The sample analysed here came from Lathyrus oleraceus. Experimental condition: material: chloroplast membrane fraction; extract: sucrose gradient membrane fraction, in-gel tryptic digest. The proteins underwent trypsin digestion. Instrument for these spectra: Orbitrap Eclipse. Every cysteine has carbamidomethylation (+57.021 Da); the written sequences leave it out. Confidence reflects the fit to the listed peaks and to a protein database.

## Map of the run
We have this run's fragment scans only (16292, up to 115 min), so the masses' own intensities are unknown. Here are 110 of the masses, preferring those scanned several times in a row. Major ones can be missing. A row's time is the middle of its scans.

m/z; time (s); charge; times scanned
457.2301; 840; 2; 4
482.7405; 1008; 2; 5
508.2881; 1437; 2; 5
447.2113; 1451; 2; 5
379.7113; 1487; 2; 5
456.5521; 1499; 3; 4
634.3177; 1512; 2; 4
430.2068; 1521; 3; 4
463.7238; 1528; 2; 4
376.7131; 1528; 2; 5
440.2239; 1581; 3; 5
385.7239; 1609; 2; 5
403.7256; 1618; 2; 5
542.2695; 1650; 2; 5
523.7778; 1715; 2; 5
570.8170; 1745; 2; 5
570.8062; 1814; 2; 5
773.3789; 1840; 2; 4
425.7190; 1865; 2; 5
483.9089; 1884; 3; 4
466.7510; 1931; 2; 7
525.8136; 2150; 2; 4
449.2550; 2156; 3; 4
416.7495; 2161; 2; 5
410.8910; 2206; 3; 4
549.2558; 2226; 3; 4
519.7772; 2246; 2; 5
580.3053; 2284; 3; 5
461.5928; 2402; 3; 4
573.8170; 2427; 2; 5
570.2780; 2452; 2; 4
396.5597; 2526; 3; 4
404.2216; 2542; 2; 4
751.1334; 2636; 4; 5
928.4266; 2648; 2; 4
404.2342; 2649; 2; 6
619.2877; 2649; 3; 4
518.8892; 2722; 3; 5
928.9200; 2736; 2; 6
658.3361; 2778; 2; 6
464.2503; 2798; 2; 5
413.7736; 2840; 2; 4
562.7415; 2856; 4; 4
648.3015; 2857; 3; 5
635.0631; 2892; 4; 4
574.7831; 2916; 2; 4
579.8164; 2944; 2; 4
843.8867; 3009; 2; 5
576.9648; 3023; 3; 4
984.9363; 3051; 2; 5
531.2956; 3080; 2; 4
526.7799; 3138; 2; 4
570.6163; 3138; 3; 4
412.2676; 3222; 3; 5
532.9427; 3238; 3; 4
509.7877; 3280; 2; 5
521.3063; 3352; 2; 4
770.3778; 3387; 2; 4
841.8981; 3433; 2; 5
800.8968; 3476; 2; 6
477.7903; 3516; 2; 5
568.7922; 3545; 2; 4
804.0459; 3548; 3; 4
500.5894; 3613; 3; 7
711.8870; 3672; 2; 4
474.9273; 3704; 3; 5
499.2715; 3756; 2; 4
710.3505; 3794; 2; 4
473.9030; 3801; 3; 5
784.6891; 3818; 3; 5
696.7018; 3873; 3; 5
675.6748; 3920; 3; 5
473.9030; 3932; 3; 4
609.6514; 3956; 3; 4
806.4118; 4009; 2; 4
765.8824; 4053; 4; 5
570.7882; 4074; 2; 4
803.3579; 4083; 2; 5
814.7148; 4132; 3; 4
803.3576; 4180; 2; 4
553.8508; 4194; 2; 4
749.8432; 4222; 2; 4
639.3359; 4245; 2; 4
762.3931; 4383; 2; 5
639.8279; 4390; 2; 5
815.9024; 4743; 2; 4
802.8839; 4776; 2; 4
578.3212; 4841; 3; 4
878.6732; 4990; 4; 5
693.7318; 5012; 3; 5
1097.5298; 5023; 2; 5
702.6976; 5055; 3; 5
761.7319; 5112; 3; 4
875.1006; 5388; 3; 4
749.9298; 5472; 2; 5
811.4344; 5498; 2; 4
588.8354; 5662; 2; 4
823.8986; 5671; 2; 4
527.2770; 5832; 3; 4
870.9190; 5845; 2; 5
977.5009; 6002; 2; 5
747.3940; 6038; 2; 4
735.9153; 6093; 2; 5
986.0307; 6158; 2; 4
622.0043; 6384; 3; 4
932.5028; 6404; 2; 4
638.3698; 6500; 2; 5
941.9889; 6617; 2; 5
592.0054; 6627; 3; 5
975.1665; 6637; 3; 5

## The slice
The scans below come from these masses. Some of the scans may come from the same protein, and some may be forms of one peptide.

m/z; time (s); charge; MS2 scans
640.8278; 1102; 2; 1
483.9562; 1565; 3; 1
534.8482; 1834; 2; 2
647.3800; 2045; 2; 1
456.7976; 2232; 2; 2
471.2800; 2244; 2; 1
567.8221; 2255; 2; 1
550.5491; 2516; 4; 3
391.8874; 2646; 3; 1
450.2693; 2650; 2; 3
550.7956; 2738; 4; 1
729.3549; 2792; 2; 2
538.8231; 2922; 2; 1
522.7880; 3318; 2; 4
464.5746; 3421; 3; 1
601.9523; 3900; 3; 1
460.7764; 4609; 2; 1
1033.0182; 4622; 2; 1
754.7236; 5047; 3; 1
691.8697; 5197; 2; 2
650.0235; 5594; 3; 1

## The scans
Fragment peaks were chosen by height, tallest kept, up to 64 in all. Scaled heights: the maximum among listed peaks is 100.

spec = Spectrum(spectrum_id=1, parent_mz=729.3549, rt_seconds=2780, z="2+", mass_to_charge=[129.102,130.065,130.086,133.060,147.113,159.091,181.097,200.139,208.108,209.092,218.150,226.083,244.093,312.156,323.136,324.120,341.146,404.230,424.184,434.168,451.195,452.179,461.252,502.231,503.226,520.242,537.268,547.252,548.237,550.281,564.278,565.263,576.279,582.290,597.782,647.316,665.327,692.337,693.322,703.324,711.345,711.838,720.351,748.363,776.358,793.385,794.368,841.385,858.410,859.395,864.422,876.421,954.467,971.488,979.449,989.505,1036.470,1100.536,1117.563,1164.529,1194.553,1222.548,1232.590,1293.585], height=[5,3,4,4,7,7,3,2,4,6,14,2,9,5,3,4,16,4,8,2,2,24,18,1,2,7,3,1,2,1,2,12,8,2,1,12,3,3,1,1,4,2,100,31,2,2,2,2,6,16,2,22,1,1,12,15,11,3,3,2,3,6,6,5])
Assignments: y1 = 147.113, y2 = 218.150, y3 = 404.230, y4 = 461.252, y5 = 576.279, y6 = 647.316, y7 = 748.363, y8 = 876.421, y9 = 989.505, y10 = 1117.563, y11 = 1232.590, y12(2+) = 665.327, b3 = 341.146, b5 = 582.290, y1-H2O = 129.102, y1-NH3 = 130.086, y2-H2O = 200.139, y8-H2O = 858.410, y8-NH3 = 859.395, y9-H2O = 971.488, y10-NH3 = 1100.536, y10-H2O(2+) = 550.281, b2-H2O = 208.108, b2-NH3 = 209.092, b3-H2O = 323.136, b3-NH3 = 324.120, b4-H2O = 451.195, b4-NH3 = 452.179, b5-H2O = 564.278, b5-NH3 = 565.263, b6-H2O = 692.337, b6-NH3 = 693.322, b7-H2O = 793.385, b7-NH3 = 794.368, b8-H2O = 864.422, b9-H2O = 979.449, b10-H2O = 1036.470, b11-H2O = 1222.548, b12-H2O = 1293.585, parent-H2O(2+) = 720.351, int. DQ = 244.093, immonium W = 159.091
Suggested sequence: QPDQLQTADGWAK (confidence 0.99)
Protein: Photosystem I reaction center subunit XI, chloroplastic (KIW84_033432, A0A9D4XXL8)

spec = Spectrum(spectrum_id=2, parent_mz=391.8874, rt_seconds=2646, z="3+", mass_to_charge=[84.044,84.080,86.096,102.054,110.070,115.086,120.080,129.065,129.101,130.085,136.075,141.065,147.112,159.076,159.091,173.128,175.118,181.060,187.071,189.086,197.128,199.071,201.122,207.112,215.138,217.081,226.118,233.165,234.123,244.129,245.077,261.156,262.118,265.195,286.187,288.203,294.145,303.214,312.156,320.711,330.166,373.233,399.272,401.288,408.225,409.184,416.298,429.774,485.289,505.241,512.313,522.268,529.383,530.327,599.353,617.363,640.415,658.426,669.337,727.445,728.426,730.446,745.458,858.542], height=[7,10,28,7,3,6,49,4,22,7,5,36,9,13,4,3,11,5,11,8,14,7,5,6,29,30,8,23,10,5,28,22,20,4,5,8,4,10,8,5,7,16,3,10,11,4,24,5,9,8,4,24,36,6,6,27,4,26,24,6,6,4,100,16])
Assignments: y1 = 147.112, y2 = 303.214, y3 = 416.298, y4 = 529.383, y4(2+) = 265.195, y5 = 658.426, y6 = 745.458, y6(2+) = 373.233, y7 = 858.542, y7(2+) = 429.774, b2 = 187.071, y1-H2O = 129.101, y1-NH3 = 130.085, y2-NH3 = 286.187, y3-NH3 = 399.272, y6-H2O = 727.445, y6-NH3 = 728.426, y8-H2O(2+) = 485.289, a2 = 159.076, int. EIS-H2O = 312.156, int. EIS = 330.166, immonium E-H2O = 84.044, immonium K-NH3 = 84.080, immonium L/I = 86.096, immonium E = 102.054
Suggested sequence: ADEISQ(deam)IIRK (confidence 0.99)
Protein: ATP synthase subunit alpha, chloroplastic (atpA, P08215)

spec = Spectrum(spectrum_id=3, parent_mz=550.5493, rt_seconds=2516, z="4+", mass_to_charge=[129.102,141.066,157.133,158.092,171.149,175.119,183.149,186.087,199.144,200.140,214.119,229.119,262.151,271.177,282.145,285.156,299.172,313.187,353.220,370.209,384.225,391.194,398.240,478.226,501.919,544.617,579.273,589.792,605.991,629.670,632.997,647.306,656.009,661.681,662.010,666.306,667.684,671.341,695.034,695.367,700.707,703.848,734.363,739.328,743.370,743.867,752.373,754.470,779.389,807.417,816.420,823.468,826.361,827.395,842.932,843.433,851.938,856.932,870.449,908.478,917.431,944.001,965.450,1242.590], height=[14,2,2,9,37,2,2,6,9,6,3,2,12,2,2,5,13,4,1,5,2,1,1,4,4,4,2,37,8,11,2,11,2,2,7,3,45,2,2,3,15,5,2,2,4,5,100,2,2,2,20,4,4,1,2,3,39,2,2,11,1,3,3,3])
Assignments: y1 = 175.119, y2 = 262.151, y3 = 391.194, y4 = 478.226, y5 = 579.273, y6 = 666.306, y7 = 779.389, y9 = 965.450, y11(2+) = 589.792, y12(2+) = 647.306, y13(2+) = 703.848, y14(2+) = 752.373, y14(3+) = 501.919, y15(2+) = 816.420, y15(3+) = 544.617, y16(2+) = 851.938, y17(2+) = 908.478, y17(3+) = 605.991, y18(2+) = 944.001, y18(3+) = 629.670, y19(3+) = 667.684, y20(3+) = 700.707, b2 = 199.144, b3 = 313.187, b4 = 384.225, y1-NH3 = 158.092, y14-H2O(2+) = 743.370, y14-NH3(2+) = 743.867, y15-H2O(2+) = 807.417, y16-H2O(2+) = 842.932, y16-NH3(2+) = 843.433, a2 = 171.149, int. NA = 186.087, int. AK = 200.140, int. VN = 214.119, int. ID = 229.119, int. VNA = 285.156, int. NAL = 299.172, int. NALA = 370.209, int. VNAL = 398.240
Suggested sequence: VVNALAKPIDGRGEISTSESR (confidence 0.99)
Protein: ATP synthase subunit alpha, chloroplastic (atpA, P08215)

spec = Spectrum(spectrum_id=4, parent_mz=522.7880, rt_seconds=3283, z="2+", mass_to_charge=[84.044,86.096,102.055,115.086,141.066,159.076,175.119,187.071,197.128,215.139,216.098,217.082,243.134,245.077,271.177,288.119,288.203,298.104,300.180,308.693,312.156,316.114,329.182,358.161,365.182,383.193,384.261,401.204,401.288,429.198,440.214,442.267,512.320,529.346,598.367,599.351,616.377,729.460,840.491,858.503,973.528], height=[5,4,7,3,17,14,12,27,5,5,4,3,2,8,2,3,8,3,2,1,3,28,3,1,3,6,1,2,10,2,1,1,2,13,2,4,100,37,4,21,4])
Compared with scan 2, this peptide measures about 129.08 Da lighter. Shared peaks include that scan's b2. Moved by the same mass, divided by the ion's charge: scan 2's y5 to 529.346 (y4 here), y6 to 616.377 (y5 here), y6(2+) to 308.693 (y5(2+) here), y7 to 729.460 (y6 here).
Assignments: y1 = 175.119, y2 = 288.203, y3 = 401.288, y4 = 529.346, y5 = 616.377, y5(2+) = 308.693, y6 = 729.460, y7 = 858.503, y8 = 973.528, b2 = 187.071, b3 = 316.114, b4 = 429.198, y2-NH3 = 271.177, y3-NH3 = 384.261, y4-NH3 = 512.320, y5-H2O = 598.367, y5-NH3 = 599.351, y5-NH3(2+) = 300.180, y7-H2O = 840.491, b3-H2O = 298.104, a2 = 159.076, a3 = 288.119, a4 = 401.204, int. EI-CO = 215.139, int. SQ = 216.098, int. DE-CO = 217.082, int. EI = 243.134, int. DE = 245.077, int. ISQ = 329.182, int. DEI = 358.161, int. ISQI = 442.267, immonium E-H2O = 84.044, immonium L/I = 86.096, immonium E = 102.055
Suggested sequence: ADEISQIIR (confidence 0.99)
Protein: ATP synthase subunit alpha, chloroplastic (atpA, P08215)

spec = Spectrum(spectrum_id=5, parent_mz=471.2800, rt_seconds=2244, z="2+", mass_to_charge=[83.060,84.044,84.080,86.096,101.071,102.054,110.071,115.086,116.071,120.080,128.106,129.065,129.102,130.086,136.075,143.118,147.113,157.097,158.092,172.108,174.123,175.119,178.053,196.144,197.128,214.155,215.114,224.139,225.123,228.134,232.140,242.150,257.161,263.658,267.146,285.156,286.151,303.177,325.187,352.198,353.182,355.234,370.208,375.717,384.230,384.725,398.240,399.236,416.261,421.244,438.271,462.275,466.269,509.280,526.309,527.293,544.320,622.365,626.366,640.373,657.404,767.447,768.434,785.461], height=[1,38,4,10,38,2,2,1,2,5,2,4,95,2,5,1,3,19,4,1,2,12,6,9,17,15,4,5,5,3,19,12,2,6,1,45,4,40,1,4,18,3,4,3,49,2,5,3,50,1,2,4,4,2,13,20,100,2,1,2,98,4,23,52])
Assignments: y1 = 175.119, y2 = 232.140, y3 = 303.177, y4 = 416.261, y5 = 544.320, y6 = 657.404, y7 = 785.461, b2 = 157.097, b3 = 285.156, b4 = 398.240, b8 = 767.447, y1-NH3 = 158.092, y2-NH3 = 215.114, y3-NH3 = 286.151, y4-NH3 = 399.236, y5-NH3 = 527.293, y6-NH3 = 640.373, y7-NH3 = 768.434, y7-NH3(2+) = 384.725, b3-H2O = 267.146, a2 = 129.102, a3 = 257.161, parent-H2O(2+) = 462.275, int. AG = 129.065, int. QI-CO = 214.155, int. VQ = 228.134, int. QI = 242.150, int. IQI = 355.234, int. QIQ = 370.208, immonium Q-NH3 = 84.044, immonium L/I = 86.096, immonium Q = 101.071
Suggested sequence: GVQIQIAGR (confidence 0.99)
Protein: Small ribosomal subunit protein uS3c (rps3, D5MAM8)

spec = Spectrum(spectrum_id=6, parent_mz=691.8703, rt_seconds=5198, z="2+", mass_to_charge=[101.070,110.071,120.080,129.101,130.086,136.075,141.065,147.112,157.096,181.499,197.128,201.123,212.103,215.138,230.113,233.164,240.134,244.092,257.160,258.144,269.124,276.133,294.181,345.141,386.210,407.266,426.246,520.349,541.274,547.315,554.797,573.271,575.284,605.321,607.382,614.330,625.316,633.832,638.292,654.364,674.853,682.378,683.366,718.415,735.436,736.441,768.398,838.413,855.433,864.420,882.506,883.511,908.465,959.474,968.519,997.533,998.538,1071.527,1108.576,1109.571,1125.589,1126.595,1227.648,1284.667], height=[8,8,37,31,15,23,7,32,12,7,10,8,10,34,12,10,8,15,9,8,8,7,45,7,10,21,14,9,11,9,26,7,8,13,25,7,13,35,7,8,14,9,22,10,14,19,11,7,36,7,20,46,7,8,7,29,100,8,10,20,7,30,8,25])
Assignments: y1 = 147.112, y2 = 294.181, y3 = 407.266, y4 = 520.349, y5 = 607.382, y6 = 735.436, y7 = 882.506, y8 = 997.533, y9 = 1125.589, b2 = 157.096, b3 = 258.144, b4 = 386.210, y1-NH3 = 130.086, y6-NH3 = 718.415, y9-NH3 = 1108.576, b3-H2O = 240.134, b10-H2O = 1071.527, a2 = 129.101, parent-NH3(2+) = 683.366, int. SL = 201.123, int. TQ-H2O = 212.103, int. TQ = 230.113, int. QD = 244.092, int. FQ = 276.133, int. TQD = 345.141, immonium Q = 101.070, immonium F = 120.080
Suggested sequence: VGTQDFQSLLFK (confidence 0.99)
Protein: Uncharacterized protein (KIW84_070013, A0A9D4VEK6)

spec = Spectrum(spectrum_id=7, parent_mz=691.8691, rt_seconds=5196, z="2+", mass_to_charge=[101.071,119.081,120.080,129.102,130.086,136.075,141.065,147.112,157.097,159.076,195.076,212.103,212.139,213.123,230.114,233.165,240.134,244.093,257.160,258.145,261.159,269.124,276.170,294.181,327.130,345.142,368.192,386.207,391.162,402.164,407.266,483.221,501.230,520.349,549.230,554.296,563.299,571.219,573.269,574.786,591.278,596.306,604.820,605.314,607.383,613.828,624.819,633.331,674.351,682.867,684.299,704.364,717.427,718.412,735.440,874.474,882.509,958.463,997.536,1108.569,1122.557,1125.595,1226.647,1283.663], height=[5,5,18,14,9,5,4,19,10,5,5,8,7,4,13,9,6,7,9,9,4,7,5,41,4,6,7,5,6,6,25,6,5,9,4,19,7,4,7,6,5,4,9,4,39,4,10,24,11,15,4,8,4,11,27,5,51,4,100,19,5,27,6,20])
The same precursor as scan 6 and at about the same time. The peaks in common include that scan's y2, y3, y4, y5, y6, y7, y8 and y9.
Assignments: y1 = 147.112, y2 = 294.181, y3 = 407.266, y4 = 520.349, y5 = 607.383, y6 = 735.440, y7 = 882.509, y8 = 997.536, y9 = 1125.595, y9(2+) = 563.299, y10 = 1226.647, y10(2+) = 613.828, y11 = 1283.663, b2 = 157.097, b3 = 258.145, b4 = 386.207, b5 = 501.230, y1-NH3 = 130.086, y2-H2O = 276.170, y6-H2O = 717.427, y6-NH3 = 718.412, y9-NH3 = 1108.569, y9-H2O(2+) = 554.296, y10-H2O(2+) = 604.820, y10-NH3(2+) = 605.314, y11-H2O(2+) = 633.331, b3-H2O = 240.134, b4-H2O = 368.192, b5-H2O = 483.221, b9-H2O = 958.463, a2 = 129.102, parent-H2O(2+) = 682.867, int. GT-H2O = 141.065, int. GT = 159.076, int. TQ-H2O = 212.103, int. TQ = 230.114, int. LF-CO = 233.165, int. QD = 244.093, int. LF = 261.159, int. TQD-H2O = 327.130, int. TQD = 345.142, int. QDF = 391.162, int. GTQD = 402.164, immonium Q = 101.071, immonium F = 120.080
Suggested sequence: VGTQDFQSLLFK (confidence 0.99)
Protein: Uncharacterized protein (KIW84_070013, A0A9D4VEK6)

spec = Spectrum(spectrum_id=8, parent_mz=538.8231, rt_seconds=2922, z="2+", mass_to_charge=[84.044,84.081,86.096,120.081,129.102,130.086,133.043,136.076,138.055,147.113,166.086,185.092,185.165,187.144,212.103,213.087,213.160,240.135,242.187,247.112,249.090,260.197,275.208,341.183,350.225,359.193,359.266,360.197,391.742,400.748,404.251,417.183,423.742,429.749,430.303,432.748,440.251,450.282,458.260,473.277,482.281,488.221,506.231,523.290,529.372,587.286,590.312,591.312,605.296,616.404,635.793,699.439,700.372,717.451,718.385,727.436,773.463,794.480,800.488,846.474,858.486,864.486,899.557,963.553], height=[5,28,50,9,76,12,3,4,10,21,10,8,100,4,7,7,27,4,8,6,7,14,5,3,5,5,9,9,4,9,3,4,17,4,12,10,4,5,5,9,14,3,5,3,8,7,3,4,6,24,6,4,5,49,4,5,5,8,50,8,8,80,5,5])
Assignments: y1 = 147.113, y2 = 260.197, y3 = 359.266, y4 = 430.303, y5 = 529.372, y6 = 616.404, y7 = 717.451, y8 = 864.486, y8(2+) = 432.748, y9 = 963.553, y9(2+) = 482.281, b2 = 213.160, b3 = 360.197, b7 = 718.385, y1-H2O = 129.102, y1-NH3 = 130.086, y2-H2O = 242.187, y7-H2O = 699.439, y7-H2O(2+) = 350.225, y8-CH4SO = 800.488, y8-H2O = 846.474, y8-CH4SO(2+) = 400.748, y8-H2O(2+) = 423.742, y9-CH4SO = 899.557, y9-CH4SO(2+) = 450.282, y9-H2O(2+) = 473.277, b7-H2O = 700.372, a2 = 185.165, int. VM(ox) = 247.112, int. M(ox)T = 249.090, int. TSVA = 359.193, immonium K-NH3 = 84.081, immonium L/I = 86.096
Suggested sequence: LVM(ox)TSVAVLK (confidence 0.99)
Protein: Major facilitator superfamily (MFS) profile domain-containing protein (KIW84_075686, A0A9D4VW02)

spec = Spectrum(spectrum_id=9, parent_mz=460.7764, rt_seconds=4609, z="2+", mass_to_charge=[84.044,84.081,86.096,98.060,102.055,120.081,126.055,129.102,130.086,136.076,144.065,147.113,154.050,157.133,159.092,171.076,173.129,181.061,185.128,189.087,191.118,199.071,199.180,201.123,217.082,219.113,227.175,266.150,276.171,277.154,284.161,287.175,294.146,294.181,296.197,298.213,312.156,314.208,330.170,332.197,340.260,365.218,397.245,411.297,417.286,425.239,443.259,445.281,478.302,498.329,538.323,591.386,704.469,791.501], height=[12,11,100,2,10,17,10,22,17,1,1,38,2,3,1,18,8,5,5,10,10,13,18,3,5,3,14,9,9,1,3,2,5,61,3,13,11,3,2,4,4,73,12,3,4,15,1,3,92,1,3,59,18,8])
Assignments: y1 = 147.113, y2 = 294.181, y3 = 365.218, y4 = 478.302, y5 = 591.386, y5(2+) = 296.197, y6 = 704.469, y7 = 791.501, b2 = 217.082, y1-H2O = 129.102, y1-NH3 = 130.086, y2-H2O = 276.171, y2-NH3 = 277.154, b2-H2O = 199.071, b3-H2O = 312.156, b4-H2O = 425.239, b5-H2O = 538.323, a1 = 102.055, a2 = 189.087, int. LA-CO = 157.133, int. SL-CO = 173.129, int. LA = 185.128, int. AF-CO = 191.118, int. LL-CO = 199.180, int. SL = 201.123, int. AF = 219.113, int. LL = 227.175, int. LLA = 298.213, int. SLL = 314.208, int. LAF = 332.197, int. LLL = 340.260, int. LLLA = 411.297, int. LLAF = 445.281, immonium E-H2O = 84.044, immonium K-NH3 = 84.081, immonium L/I = 86.096, immonium F = 120.081
Suggested sequence: ESLLLAFK (confidence 0.99)
Protein: Plastid-lipid-associated protein 13 (KIW84_062793, A0A9D4W5Y0)

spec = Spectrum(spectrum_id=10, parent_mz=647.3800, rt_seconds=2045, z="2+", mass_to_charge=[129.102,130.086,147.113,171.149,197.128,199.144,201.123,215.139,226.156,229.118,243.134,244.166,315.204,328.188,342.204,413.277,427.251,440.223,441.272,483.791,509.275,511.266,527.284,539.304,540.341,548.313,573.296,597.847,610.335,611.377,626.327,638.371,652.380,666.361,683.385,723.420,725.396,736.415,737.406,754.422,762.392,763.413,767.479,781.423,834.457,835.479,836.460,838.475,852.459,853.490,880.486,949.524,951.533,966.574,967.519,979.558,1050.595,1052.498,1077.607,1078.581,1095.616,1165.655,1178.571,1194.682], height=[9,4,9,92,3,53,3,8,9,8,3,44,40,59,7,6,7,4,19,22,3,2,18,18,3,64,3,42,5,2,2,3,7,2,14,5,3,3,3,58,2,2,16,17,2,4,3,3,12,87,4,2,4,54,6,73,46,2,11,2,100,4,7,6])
Assignments: y1 = 147.113, y2 = 244.166, y3 = 315.204, y5 = 527.284, y6 = 683.385, y7 = 754.422, y8 = 853.490, y8(2+) = 427.251, y9 = 966.574, y9(2+) = 483.791, y10 = 1095.616, y10(2+) = 548.313, y11 = 1194.682, y11(2+) = 597.847, b2 = 199.144, b3 = 328.188, b4 = 441.272, b5 = 540.341, b6 = 611.377, b7 = 767.479, b9 = 979.558, b10 = 1050.595, y1-H2O = 129.102, y1-NH3 = 130.086, y2-H2O = 226.156, y5-H2O = 509.275, y6-NH3 = 666.361, y7-H2O = 736.415, y8-H2O = 835.479, y8-NH3 = 836.460, y10-H2O = 1077.607, y10-H2O(2+) = 539.304, a2 = 171.149, a4 = 413.277, parent-H2O(2+) = 638.371, int. VE-CO = 201.123, int. EI-CO = 215.139, int. VE = 229.118, int. EI = 243.134, int. VEI = 342.204, int. ARPD = 440.223
Suggested sequence: VVEIVARPDAPK (confidence 0.99)
Protein: NAD(P)-binding domain-containing protein (KIW84_041239, A0A9D4X7J3)

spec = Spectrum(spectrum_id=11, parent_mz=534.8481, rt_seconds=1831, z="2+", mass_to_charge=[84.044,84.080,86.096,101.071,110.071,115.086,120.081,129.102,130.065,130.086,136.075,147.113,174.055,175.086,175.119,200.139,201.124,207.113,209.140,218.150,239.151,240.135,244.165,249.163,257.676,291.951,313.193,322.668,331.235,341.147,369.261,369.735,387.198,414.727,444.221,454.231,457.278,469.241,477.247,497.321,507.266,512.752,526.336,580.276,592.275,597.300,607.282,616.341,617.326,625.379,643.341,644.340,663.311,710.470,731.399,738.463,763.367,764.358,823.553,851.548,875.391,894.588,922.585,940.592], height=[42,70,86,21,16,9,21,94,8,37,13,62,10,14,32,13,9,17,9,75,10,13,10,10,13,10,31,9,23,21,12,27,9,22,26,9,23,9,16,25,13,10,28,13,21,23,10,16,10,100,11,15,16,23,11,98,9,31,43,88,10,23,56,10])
Assignments: y1 = 147.113, y2 = 218.150, y3 = 331.235, b3 = 369.261, b4 = 497.321, b4(2+) = 249.163, b5 = 625.379, b5(2+) = 313.193, b6 = 738.463, b6(2+) = 369.735, b7 = 851.548, b8 = 922.585, y1-H2O = 129.102, y1-NH3 = 130.086, y2-H2O = 200.139, y2-NH3 = 201.124, a6 = 710.470, a7 = 823.553, a8 = 894.588, parent-NH3(2+) = 526.336, immonium Q-NH3 = 84.044, immonium K-NH3 = 84.080, immonium L/I = 86.096, immonium Q = 101.071
Suggested sequence: RIVQQLLAK (confidence 0.99)
Protein: NAD(P)-binding domain-containing protein (KIW84_041239, A0A9D4X7J3)

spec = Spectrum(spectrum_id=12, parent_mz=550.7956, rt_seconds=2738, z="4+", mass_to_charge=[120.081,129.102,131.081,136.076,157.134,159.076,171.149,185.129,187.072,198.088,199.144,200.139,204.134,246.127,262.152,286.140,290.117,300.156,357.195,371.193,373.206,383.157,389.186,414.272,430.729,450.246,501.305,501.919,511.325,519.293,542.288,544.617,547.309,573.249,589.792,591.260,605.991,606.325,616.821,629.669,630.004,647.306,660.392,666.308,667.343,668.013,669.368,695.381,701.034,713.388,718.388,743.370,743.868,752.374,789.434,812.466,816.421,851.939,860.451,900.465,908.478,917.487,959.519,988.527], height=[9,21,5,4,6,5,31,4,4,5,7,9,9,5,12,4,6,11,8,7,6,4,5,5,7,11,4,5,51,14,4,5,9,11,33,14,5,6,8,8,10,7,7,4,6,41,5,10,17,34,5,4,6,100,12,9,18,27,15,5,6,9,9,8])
Relative to scan 3, the neutral mass is about 0.99 Da heavier. The peaks in common include that scan's y14(2+), y14(3+), y15(2+), y15(3+), y16(2+), y17(2+), y17(3+) and y18(3+). Shifted by that mass, divided by the ion's charge: scan 3's y19(3+) to 668.013, y20(3+) to 701.034.
Assignments: y2 = 262.152, y6 = 666.308, y11(2+) = 589.792, y12(2+) = 647.306, y14(2+) = 752.374, y14(3+) = 501.919, y15(2+) = 816.421, y15(3+) = 544.617, y16(2+) = 851.939, y17(2+) = 908.478, y17(3+) = 605.991, y18(3+) = 629.669, y19(3+) = 668.013, y20(3+) = 701.034, b2 = 199.144, y14-H2O(2+) = 743.370, y14-NH3(2+) = 743.868, a2 = 171.149, int. AL-CO = 157.134, int. N(deam)A-CO = 159.076, int. AL = 185.129, int. N(deam)A = 187.072, int. AK = 200.139, int. VN(deam)A = 286.140, int. N(deam)AL = 300.156, int. N(deam)ALA = 371.193, y17(3+)+i = 606.325, y18(3+)+i = 630.004
Suggested sequence: VVN(deam)ALAKPIDGRGEISTSESR (confidence 0.95)
Protein: ATP synthase subunit alpha, chloroplastic (atpA, P08215)

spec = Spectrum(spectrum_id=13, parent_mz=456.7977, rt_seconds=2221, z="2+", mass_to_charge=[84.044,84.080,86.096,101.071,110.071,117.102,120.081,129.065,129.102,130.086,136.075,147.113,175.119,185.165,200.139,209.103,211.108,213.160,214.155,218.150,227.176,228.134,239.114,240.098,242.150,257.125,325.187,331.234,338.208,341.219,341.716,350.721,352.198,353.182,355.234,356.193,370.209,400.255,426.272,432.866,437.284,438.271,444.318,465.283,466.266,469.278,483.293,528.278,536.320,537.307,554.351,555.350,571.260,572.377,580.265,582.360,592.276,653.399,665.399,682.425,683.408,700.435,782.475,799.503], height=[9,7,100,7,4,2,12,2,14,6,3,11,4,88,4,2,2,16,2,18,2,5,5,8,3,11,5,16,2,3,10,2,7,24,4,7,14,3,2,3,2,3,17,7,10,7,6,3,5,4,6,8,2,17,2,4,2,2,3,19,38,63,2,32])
Compared with scan 11, the neutral mass is about 156.10 Da lighter. Recurring here: scan 11's y1, y2 and y3. Moved by the same mass: that scan's b3 to 213.160 (b2 here), b4 to 341.219 (b3 here), b5 to 469.278 (b4 here), b6 to 582.360 (b5 here).
Assignments: y1 = 147.113, y2 = 218.150, y3 = 331.234, y4 = 444.318, y5 = 572.377, y6 = 700.435, y6(2+) = 350.721, y7 = 799.503, y7(2+) = 400.255, b2 = 213.160, b3 = 341.219, b4 = 469.278, b5 = 582.360, y1-H2O = 129.102, y1-NH3 = 130.086, y2-H2O = 200.139, y5-NH3 = 555.350, y6-NH3 = 683.408, y7-NH3 = 782.475, a2 = 185.165, int. QL-CO = 214.155, int. LL = 227.176, int. VQ = 228.134, int. QL = 242.150, int. QQ = 257.125, int. QLL = 355.234, int. VQQ = 356.193, int. QQL = 370.209, int. QLLA = 426.272, int. QQLL = 483.293, immonium Q-NH3 = 84.044, immonium K-NH3 = 84.080, immonium L/I = 86.096, immonium Q = 101.071
Suggested sequence: IVQQLLAK (confidence 0.99)
Protein: NAD(P)-binding domain-containing protein (KIW84_041239, A0A9D4X7J3)

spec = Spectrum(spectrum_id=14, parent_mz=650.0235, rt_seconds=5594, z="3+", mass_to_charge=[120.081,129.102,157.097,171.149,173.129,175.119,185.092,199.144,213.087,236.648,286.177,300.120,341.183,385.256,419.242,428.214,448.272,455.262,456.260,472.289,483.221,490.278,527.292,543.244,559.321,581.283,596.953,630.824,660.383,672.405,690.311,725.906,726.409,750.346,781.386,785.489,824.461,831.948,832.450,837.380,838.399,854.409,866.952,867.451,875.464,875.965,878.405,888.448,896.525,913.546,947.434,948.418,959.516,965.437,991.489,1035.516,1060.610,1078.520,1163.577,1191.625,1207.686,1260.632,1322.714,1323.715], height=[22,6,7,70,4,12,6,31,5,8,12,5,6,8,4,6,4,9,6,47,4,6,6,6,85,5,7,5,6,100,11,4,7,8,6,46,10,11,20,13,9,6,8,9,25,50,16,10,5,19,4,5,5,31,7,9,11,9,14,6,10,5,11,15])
Assignments: y1 = 175.119, y4 = 472.289, y4(2+) = 236.648, y5 = 559.321, y6 = 672.405, y7 = 785.489, y8 = 913.546, y9 = 1060.610, y10 = 1207.686, y11 = 1322.714, y12(2+) = 725.906, y14(2+) = 831.948, y15(2+) = 875.464, b2 = 199.144, b3 = 286.177, b8 = 888.448, b9 = 1035.516, b10 = 1163.577, y4-NH3 = 455.262, y8-NH3 = 896.525, y8-H2O(2+) = 448.272, y15-NH3(2+) = 866.952, a2 = 171.149, int. SP-CO = 157.097, int. SP = 185.092, int. PD = 213.087, int. SPD = 300.120, int. PDK = 341.183, int. SPDK = 428.214, int. PDKDFF = 750.346, immonium F = 120.081, y12(2+)+i = 726.409, y14(2+)+i = 832.450, y15-NH3(2+)+i = 867.451, y15(2+)+i = 875.965, y11+i = 1323.715
Suggested sequence: VVSPDKDFFQILSPSLR (confidence 0.99)
Protein: 5'-3' exonuclease domain-containing protein (KIW84_073122, A0A9D4ZYI5)

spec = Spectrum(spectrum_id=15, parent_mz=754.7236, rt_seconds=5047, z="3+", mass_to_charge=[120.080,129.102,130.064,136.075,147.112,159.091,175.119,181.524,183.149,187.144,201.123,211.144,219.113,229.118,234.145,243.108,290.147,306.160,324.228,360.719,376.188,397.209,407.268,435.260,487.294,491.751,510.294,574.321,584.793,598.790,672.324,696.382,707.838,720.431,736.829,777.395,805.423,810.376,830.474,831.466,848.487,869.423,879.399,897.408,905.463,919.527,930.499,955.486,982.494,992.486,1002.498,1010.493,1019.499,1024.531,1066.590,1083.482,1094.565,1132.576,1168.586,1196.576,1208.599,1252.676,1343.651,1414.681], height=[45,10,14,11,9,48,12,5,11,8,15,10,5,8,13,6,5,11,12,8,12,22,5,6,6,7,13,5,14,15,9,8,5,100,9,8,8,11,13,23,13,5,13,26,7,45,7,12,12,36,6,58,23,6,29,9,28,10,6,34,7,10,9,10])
Assignments: y1 = 147.112, y2 = 234.145, y3 = 397.209, y4 = 510.294, y6 = 720.431, y6(2+) = 360.719, y7 = 848.487, y8 = 919.527, y9 = 1066.590, y10 = 1252.676, b8 = 810.376, b9 = 897.408, b10 = 1010.493, b11 = 1196.576, b11(2+) = 598.790, b12 = 1343.651, b12(2+) = 672.324, b13 = 1414.681, b13(2+) = 707.838, y1-H2O = 129.102, y7-H2O = 830.474, y7-NH3 = 831.466, y17-NH3(2+) = 1002.498, b9-H2O = 879.399, b10-H2O = 992.486, a10 = 982.494, int. PI-CO = 183.149, int. SI = 201.123, int. PI = 211.144, int. FA = 219.113, int. PII = 324.228, int. PIIY = 487.294, int. PIIYS = 574.321, immonium F = 120.080, immonium Y = 136.075, immonium W = 159.091
Suggested sequence: LGATQSHDSIWFAQPIIYSK (confidence 0.99)
Protein: Small ribosomal subunit protein uS3c (rps3, D5MAM8)

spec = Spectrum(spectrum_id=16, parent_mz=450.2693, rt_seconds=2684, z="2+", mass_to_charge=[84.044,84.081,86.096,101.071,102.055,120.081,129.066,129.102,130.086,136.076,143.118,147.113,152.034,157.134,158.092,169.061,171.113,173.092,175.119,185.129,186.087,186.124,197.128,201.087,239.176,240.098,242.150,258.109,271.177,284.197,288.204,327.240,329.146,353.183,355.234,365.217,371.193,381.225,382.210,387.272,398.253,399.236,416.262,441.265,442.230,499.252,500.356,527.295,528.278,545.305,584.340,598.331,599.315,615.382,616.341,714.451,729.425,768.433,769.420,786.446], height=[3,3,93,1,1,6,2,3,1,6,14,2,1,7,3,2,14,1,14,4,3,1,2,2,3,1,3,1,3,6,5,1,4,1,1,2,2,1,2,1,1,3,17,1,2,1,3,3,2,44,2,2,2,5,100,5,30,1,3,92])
Assignments: y1 = 175.119, y2 = 288.204, y3 = 416.262, y4 = 545.305, y5 = 616.341, y6 = 729.425, y6(2+) = 365.217, y7 = 786.446, b2 = 171.113, b3 = 284.197, b4 = 355.234, y1-NH3 = 158.092, y2-NH3 = 271.177, y3-H2O = 398.253, y3-NH3 = 399.236, y4-H2O = 527.295, y4-NH3 = 528.278, y5-H2O = 598.331, y5-NH3 = 599.315, y7-H2O = 768.433, y7-NH3 = 769.420, a2 = 143.118, a4 = 327.240, parent-H2O(2+) = 441.265, int. LA-CO = 157.134, int. AE-CO = 173.092, int. LA = 185.129, int. AE = 201.087, int. EQ-H2O = 240.098, int. QL = 242.150, int. EQ = 258.109, int. AEQ = 329.146, int. EQL-H2O = 353.183, int. EQL = 371.193, int. LAEQ = 442.230, immonium E-H2O = 84.044, immonium L/I = 86.096, immonium Q = 101.071, immonium E = 102.055
Suggested sequence: LGLAEQLR (confidence 0.99)
Protein: AIG1-type G domain-containing protein (KIW84_014572, A0A9D5GZA4)
Looks chimeric with: GQVDLIVR (2+, m/z 450.27): b2 = 186.087, y3 = 387.272, y4 = 500.356, y5 = 615.382, y6 = 714.451

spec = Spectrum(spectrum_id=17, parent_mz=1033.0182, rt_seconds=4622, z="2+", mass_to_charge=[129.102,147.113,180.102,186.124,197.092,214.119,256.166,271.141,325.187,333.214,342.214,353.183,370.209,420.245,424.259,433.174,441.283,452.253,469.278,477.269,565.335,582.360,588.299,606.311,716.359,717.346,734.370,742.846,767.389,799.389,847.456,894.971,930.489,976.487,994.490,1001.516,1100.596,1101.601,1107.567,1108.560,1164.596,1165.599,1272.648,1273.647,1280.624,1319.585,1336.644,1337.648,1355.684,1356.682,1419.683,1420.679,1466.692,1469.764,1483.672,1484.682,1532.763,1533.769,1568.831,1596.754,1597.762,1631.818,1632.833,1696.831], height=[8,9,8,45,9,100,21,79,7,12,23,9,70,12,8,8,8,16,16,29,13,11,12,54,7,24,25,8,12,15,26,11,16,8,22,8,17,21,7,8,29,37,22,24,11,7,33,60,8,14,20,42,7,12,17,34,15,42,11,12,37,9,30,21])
Assignments: y1 = 147.113, y3 = 333.214, y4 = 420.245, y5 = 477.269, y6 = 606.311, y7 = 734.370, y8 = 847.456, y9 = 994.490, y10 = 1107.567, y11 = 1164.596, y13 = 1336.644, y14 = 1483.672, y15 = 1596.754, b2 = 214.119, b3 = 271.141, b4 = 370.209, b5 = 469.278, b6 = 582.360, y1-H2O = 129.102, y6-H2O = 588.299, y7-H2O = 716.359, y7-NH3 = 717.346, y9-CH4SO = 930.489, y9-H2O = 976.487, y11-CH4SO = 1100.596, y13-CH4SO = 1272.648, y14-CH4SO = 1419.683, y15-CH4SO = 1532.763, b2-NH3 = 197.092, b4-NH3 = 353.183, b5-NH3 = 452.253, b6-NH3 = 565.335, a2 = 186.124, a4 = 342.214, a5 = 441.283, int. VGV = 256.166, int. LM(ox)GD = 433.174, y11-CH4SO+i = 1101.601, y11+i = 1165.599, y13-CH4SO+i = 1273.647
Suggested sequence: NVGVVLM(ox)GDGLM(ox)IQEGSSVK (confidence 0.99)
Protein: ATP synthase subunit alpha, chloroplastic (atpA, P08215)

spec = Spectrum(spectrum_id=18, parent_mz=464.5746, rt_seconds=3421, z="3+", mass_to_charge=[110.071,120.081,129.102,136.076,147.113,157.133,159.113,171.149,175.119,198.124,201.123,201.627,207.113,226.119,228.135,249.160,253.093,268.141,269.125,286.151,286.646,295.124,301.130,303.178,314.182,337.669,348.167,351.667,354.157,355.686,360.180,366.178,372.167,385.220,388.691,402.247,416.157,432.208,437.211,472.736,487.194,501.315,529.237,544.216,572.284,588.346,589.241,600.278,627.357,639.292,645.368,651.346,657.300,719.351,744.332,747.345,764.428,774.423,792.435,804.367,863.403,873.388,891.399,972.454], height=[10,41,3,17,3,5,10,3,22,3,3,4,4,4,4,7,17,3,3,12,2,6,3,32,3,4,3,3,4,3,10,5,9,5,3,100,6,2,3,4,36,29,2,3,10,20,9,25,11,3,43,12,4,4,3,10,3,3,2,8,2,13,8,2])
Assignments: y1 = 175.119, y2 = 303.178, y3 = 402.247, y3(2+) = 201.627, y4 = 501.315, y5 = 588.346, y6 = 645.368, y7 = 792.435, b3 = 372.167, b4 = 487.194, b5 = 600.278, b6 = 747.345, b7 = 804.367, b8 = 891.399, y2-NH3 = 286.151, y3-NH3 = 385.220, y6-H2O = 627.357, y6-H2O(2+) = 314.182, y7-H2O = 774.423, b3-H2O = 354.157, b8-H2O = 873.388, b9-H2O = 972.454, a2 = 207.113, a5 = 572.284, a6 = 719.351, a8 = 863.403, int. VQ = 228.135, int. HD = 253.093, int. YH = 301.130, int. HDL = 366.178, int. YHD = 416.157, int. YHDL = 529.237, immonium H = 110.071, immonium F = 120.081, immonium Y = 136.076
Suggested sequence: AYHDLFGSVVQR (confidence 0.99)
Protein: NAD(P)-binding domain-containing protein (KIW84_041239, A0A9D4X7J3)

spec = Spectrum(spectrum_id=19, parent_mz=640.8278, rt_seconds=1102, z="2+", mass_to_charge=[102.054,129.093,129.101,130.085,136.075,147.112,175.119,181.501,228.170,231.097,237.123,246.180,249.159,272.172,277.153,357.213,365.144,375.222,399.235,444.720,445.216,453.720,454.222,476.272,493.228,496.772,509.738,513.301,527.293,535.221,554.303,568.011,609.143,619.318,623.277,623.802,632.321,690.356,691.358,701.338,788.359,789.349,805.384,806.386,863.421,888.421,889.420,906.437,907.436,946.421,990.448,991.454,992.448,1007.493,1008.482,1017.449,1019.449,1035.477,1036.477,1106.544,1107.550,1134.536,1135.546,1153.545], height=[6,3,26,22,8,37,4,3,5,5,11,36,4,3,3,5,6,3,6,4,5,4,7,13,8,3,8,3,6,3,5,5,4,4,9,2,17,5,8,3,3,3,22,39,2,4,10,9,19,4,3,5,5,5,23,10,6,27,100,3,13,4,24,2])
Assignments: y1 = 147.112, y2 = 246.180, y3 = 375.222, y4 = 476.272, b3 = 399.235, b4 = 527.293, b5 = 690.356, b6 = 805.384, b7 = 906.437, b7(2+) = 453.720, b8 = 1035.477, b9 = 1134.536, y1-H2O = 129.101, y1-NH3 = 130.085, y2-H2O = 228.170, y3-H2O = 357.213, y9-H2O = 1106.544, b6-NH3 = 788.359, b7-H2O = 888.421, b7-H2O(2+) = 444.720, b8-H2O = 1017.449, parent-NH3(2+) = 632.321, immonium E = 102.054, immonium Y = 136.075
Suggested sequence: RIEQYN(deam)TEVK (confidence 0.99)
Protein: ATP synthase subunit alpha, chloroplastic (atpA, P08215)

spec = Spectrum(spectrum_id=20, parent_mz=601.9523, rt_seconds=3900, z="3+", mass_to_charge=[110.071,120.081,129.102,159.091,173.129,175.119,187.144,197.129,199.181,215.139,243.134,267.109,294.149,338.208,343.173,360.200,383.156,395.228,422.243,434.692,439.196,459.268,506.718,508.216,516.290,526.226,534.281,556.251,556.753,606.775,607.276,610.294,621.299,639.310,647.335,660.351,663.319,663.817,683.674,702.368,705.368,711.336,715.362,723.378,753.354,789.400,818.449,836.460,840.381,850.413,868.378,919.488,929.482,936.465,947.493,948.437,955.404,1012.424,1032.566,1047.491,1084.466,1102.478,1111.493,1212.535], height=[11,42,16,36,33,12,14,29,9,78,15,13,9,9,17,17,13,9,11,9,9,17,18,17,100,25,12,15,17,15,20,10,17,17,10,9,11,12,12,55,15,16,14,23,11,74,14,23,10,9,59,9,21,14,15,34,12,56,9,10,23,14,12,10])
Assignments: y1 = 175.119, y3 = 360.200, y4 = 459.268, y5 = 516.290, y6 = 702.368, y7 = 789.400, y8 = 936.465, b2 = 267.109, b4 = 439.196, b5 = 526.226, b6 = 639.310, b7 = 753.354, b8 = 868.378, b8(2+) = 434.692, b10 = 1102.478, y3-NH3 = 343.173, b5-H2O = 508.216, b6-H2O = 621.299, b10-H2O = 1084.466, a8 = 840.381, immonium H = 110.071, immonium F = 120.081, immonium W = 159.091
Suggested sequence: HETASINDFSWGVANR (confidence 0.99)
Protein: Glutamine synthetase leaf isozyme, chloroplastic (GS2, P08281)

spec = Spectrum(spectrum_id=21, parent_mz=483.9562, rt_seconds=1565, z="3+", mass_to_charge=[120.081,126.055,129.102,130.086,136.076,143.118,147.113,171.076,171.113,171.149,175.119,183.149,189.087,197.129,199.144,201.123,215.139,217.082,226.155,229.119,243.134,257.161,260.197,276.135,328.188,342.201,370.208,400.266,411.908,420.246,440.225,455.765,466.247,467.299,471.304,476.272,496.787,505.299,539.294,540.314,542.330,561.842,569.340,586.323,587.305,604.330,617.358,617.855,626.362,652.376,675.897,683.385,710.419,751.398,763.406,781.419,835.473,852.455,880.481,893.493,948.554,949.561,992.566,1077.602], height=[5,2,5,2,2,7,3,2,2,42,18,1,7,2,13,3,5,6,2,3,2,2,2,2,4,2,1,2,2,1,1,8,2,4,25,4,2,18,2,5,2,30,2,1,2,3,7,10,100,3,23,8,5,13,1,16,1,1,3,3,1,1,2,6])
Relative to scan 10, the neutral mass is about 156.10 Da heavier. Recurring here: that scan's b2 and b3. Moved by the same mass, divided by the ion's charge: that scan's y2 to 400.266 (y3 here), y3 to 471.304 (y4 here), y5 to 683.385 (y6 here), y8(2+) to 505.299 (y9(2+) here), y9(2+) to 561.842 (y10(2+) here).
Assignments: y1 = 175.119, y3 = 400.266, y4 = 471.304, y6 = 683.385, y7(2+) = 420.246, y8(2+) = 455.765, y9(2+) = 505.299, y10(2+) = 561.842, y11(2+) = 626.362, y12(2+) = 675.897, b2 = 199.144, b3 = 328.188, y8-NH3 = 893.493, y9-NH3 = 992.566, y9-NH3(2+) = 496.787, y11-H2O(2+) = 617.358, y11-NH3(2+) = 617.855, a2 = 171.149, int. VA-CO = 143.118, int. VA = 171.113, int. VE-CO = 201.123, int. EI-CO = 215.139, int. PK = 226.155, int. VE = 229.119, int. EI = 243.134, int. VEI = 342.201, int. ARPD = 440.225
Suggested sequence: VVEIVARPDAPKR (confidence 0.99)
Protein: NAD(P)-binding domain-containing protein (KIW84_041239, A0A9D4X7J3)

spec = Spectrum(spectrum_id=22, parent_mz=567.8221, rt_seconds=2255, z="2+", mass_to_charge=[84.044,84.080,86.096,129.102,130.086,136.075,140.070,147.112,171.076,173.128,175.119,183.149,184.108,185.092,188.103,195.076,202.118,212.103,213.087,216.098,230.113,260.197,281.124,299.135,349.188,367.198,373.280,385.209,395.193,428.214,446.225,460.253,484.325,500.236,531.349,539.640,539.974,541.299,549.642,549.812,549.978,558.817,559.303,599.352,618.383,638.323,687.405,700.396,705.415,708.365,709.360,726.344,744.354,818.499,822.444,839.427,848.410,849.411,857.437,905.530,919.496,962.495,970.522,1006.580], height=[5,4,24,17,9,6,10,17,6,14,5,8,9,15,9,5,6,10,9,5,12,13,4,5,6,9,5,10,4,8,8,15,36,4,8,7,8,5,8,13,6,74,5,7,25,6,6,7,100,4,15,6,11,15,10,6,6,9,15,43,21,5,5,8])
Assignments: y1 = 147.112, y2 = 260.197, y3 = 373.280, y5 = 531.349, y6 = 618.383, y7 = 705.415, y8 = 818.499, y9 = 905.530, y10 = 1006.580, b2 = 230.113, y1-H2O = 129.102, y1-NH3 = 130.086, y7-H2O = 687.405, b2-H2O = 212.103, b2-NH3 = 213.087, b3-H2O = 299.135, b5-NH3 = 500.236, b8-H2O = 744.354, b9-H2O = 857.437, b10-H2O = 970.522, a2 = 202.118, parent-H2O(2+) = 558.817, parent-NH3(2+) = 559.303, immonium Q-NH3 = 84.044, immonium K-NH3 = 84.080, immonium L/I = 86.096
Suggested sequence: QTSISSGTLIK (confidence 0.99)
Protein: Phosphotransferase (KIW84_070475, A0A9D4VGX1)

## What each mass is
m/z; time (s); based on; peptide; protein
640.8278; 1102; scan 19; RIEQYN(deam)TEVK; atpA
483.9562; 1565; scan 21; VVEIVARPDAPKR; NAD(P)-binding domain-containing protein (A0A9D4X7J3)
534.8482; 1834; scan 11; RIVQQLLAK; NAD(P)-binding domain-containing protein (A0A9D4X7J3)
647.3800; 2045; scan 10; VVEIVARPDAPK; NAD(P)-binding domain-containing protein (A0A9D4X7J3)
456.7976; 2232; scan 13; IVQQLLAK; NAD(P)-binding domain-containing protein (A0A9D4X7J3)
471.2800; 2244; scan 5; GVQIQIAGR; rps3
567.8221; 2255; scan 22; QTSISSGTLIK; Phosphotransferase (A0A9D4VGX1)
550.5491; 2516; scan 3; VVNALAKPIDGRGEISTSESR; atpA
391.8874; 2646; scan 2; ADEISQ(deam)IIRK; atpA
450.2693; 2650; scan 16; LGLAEQLR; AIG1-type G domain-containing protein (A0A9D5GZA4)
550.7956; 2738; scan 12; VVN(deam)ALAKPIDGRGEISTSESR; atpA
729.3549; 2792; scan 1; QPDQLQTADGWAK; Photosystem I reaction center subunit XI, chloroplastic (A0A9D4XXL8)
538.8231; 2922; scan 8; LVM(ox)TSVAVLK; Major facilitator superfamily (MFS) profile domain-containing protein (A0A9D4VW02)
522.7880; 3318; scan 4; ADEISQIIR; atpA
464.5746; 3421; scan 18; AYHDLFGSVVQR; NAD(P)-binding domain-containing protein (A0A9D4X7J3)
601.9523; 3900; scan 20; HETASINDFSWGVANR; GS2
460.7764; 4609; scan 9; ESLLLAFK; Plastid-lipid-associated protein 13 (A0A9D4W5Y0)
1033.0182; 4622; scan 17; NVGVVLM(ox)GDGLM(ox)IQEGSSVK; atpA
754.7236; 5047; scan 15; LGATQSHDSIWFAQPIIYSK; rps3
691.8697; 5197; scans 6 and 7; VGTQDFQSLLFK; Uncharacterized protein (A0A9D4VEK6)
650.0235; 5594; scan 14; VVSPDKDFFQILSPSLR; 5'-3' exonuclease domain-containing protein (A0A9D4ZYI5)

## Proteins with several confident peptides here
- Scans 2, 3, 4, 12, 17 and 19: 5 peptides of ATP synthase subunit alpha, chloroplastic (atpA, P08215). These scans cover residues 6-25, 71-90 and 108-128 of its 501 residues.
- Scans 5 and 15: 2 peptides of Small ribosomal subunit protein uS3c (rps3, D5MAM8). These scans cover residues 12-31 and 166-174 of its 225 residues.
- Scans 10, 11, 13, 18 and 21: 5 peptides of NAD(P)-binding domain-containing protein (KIW84_041239, A0A9D4X7J3). These scans cover residues 71-79 and 267-291 of its 291 residues.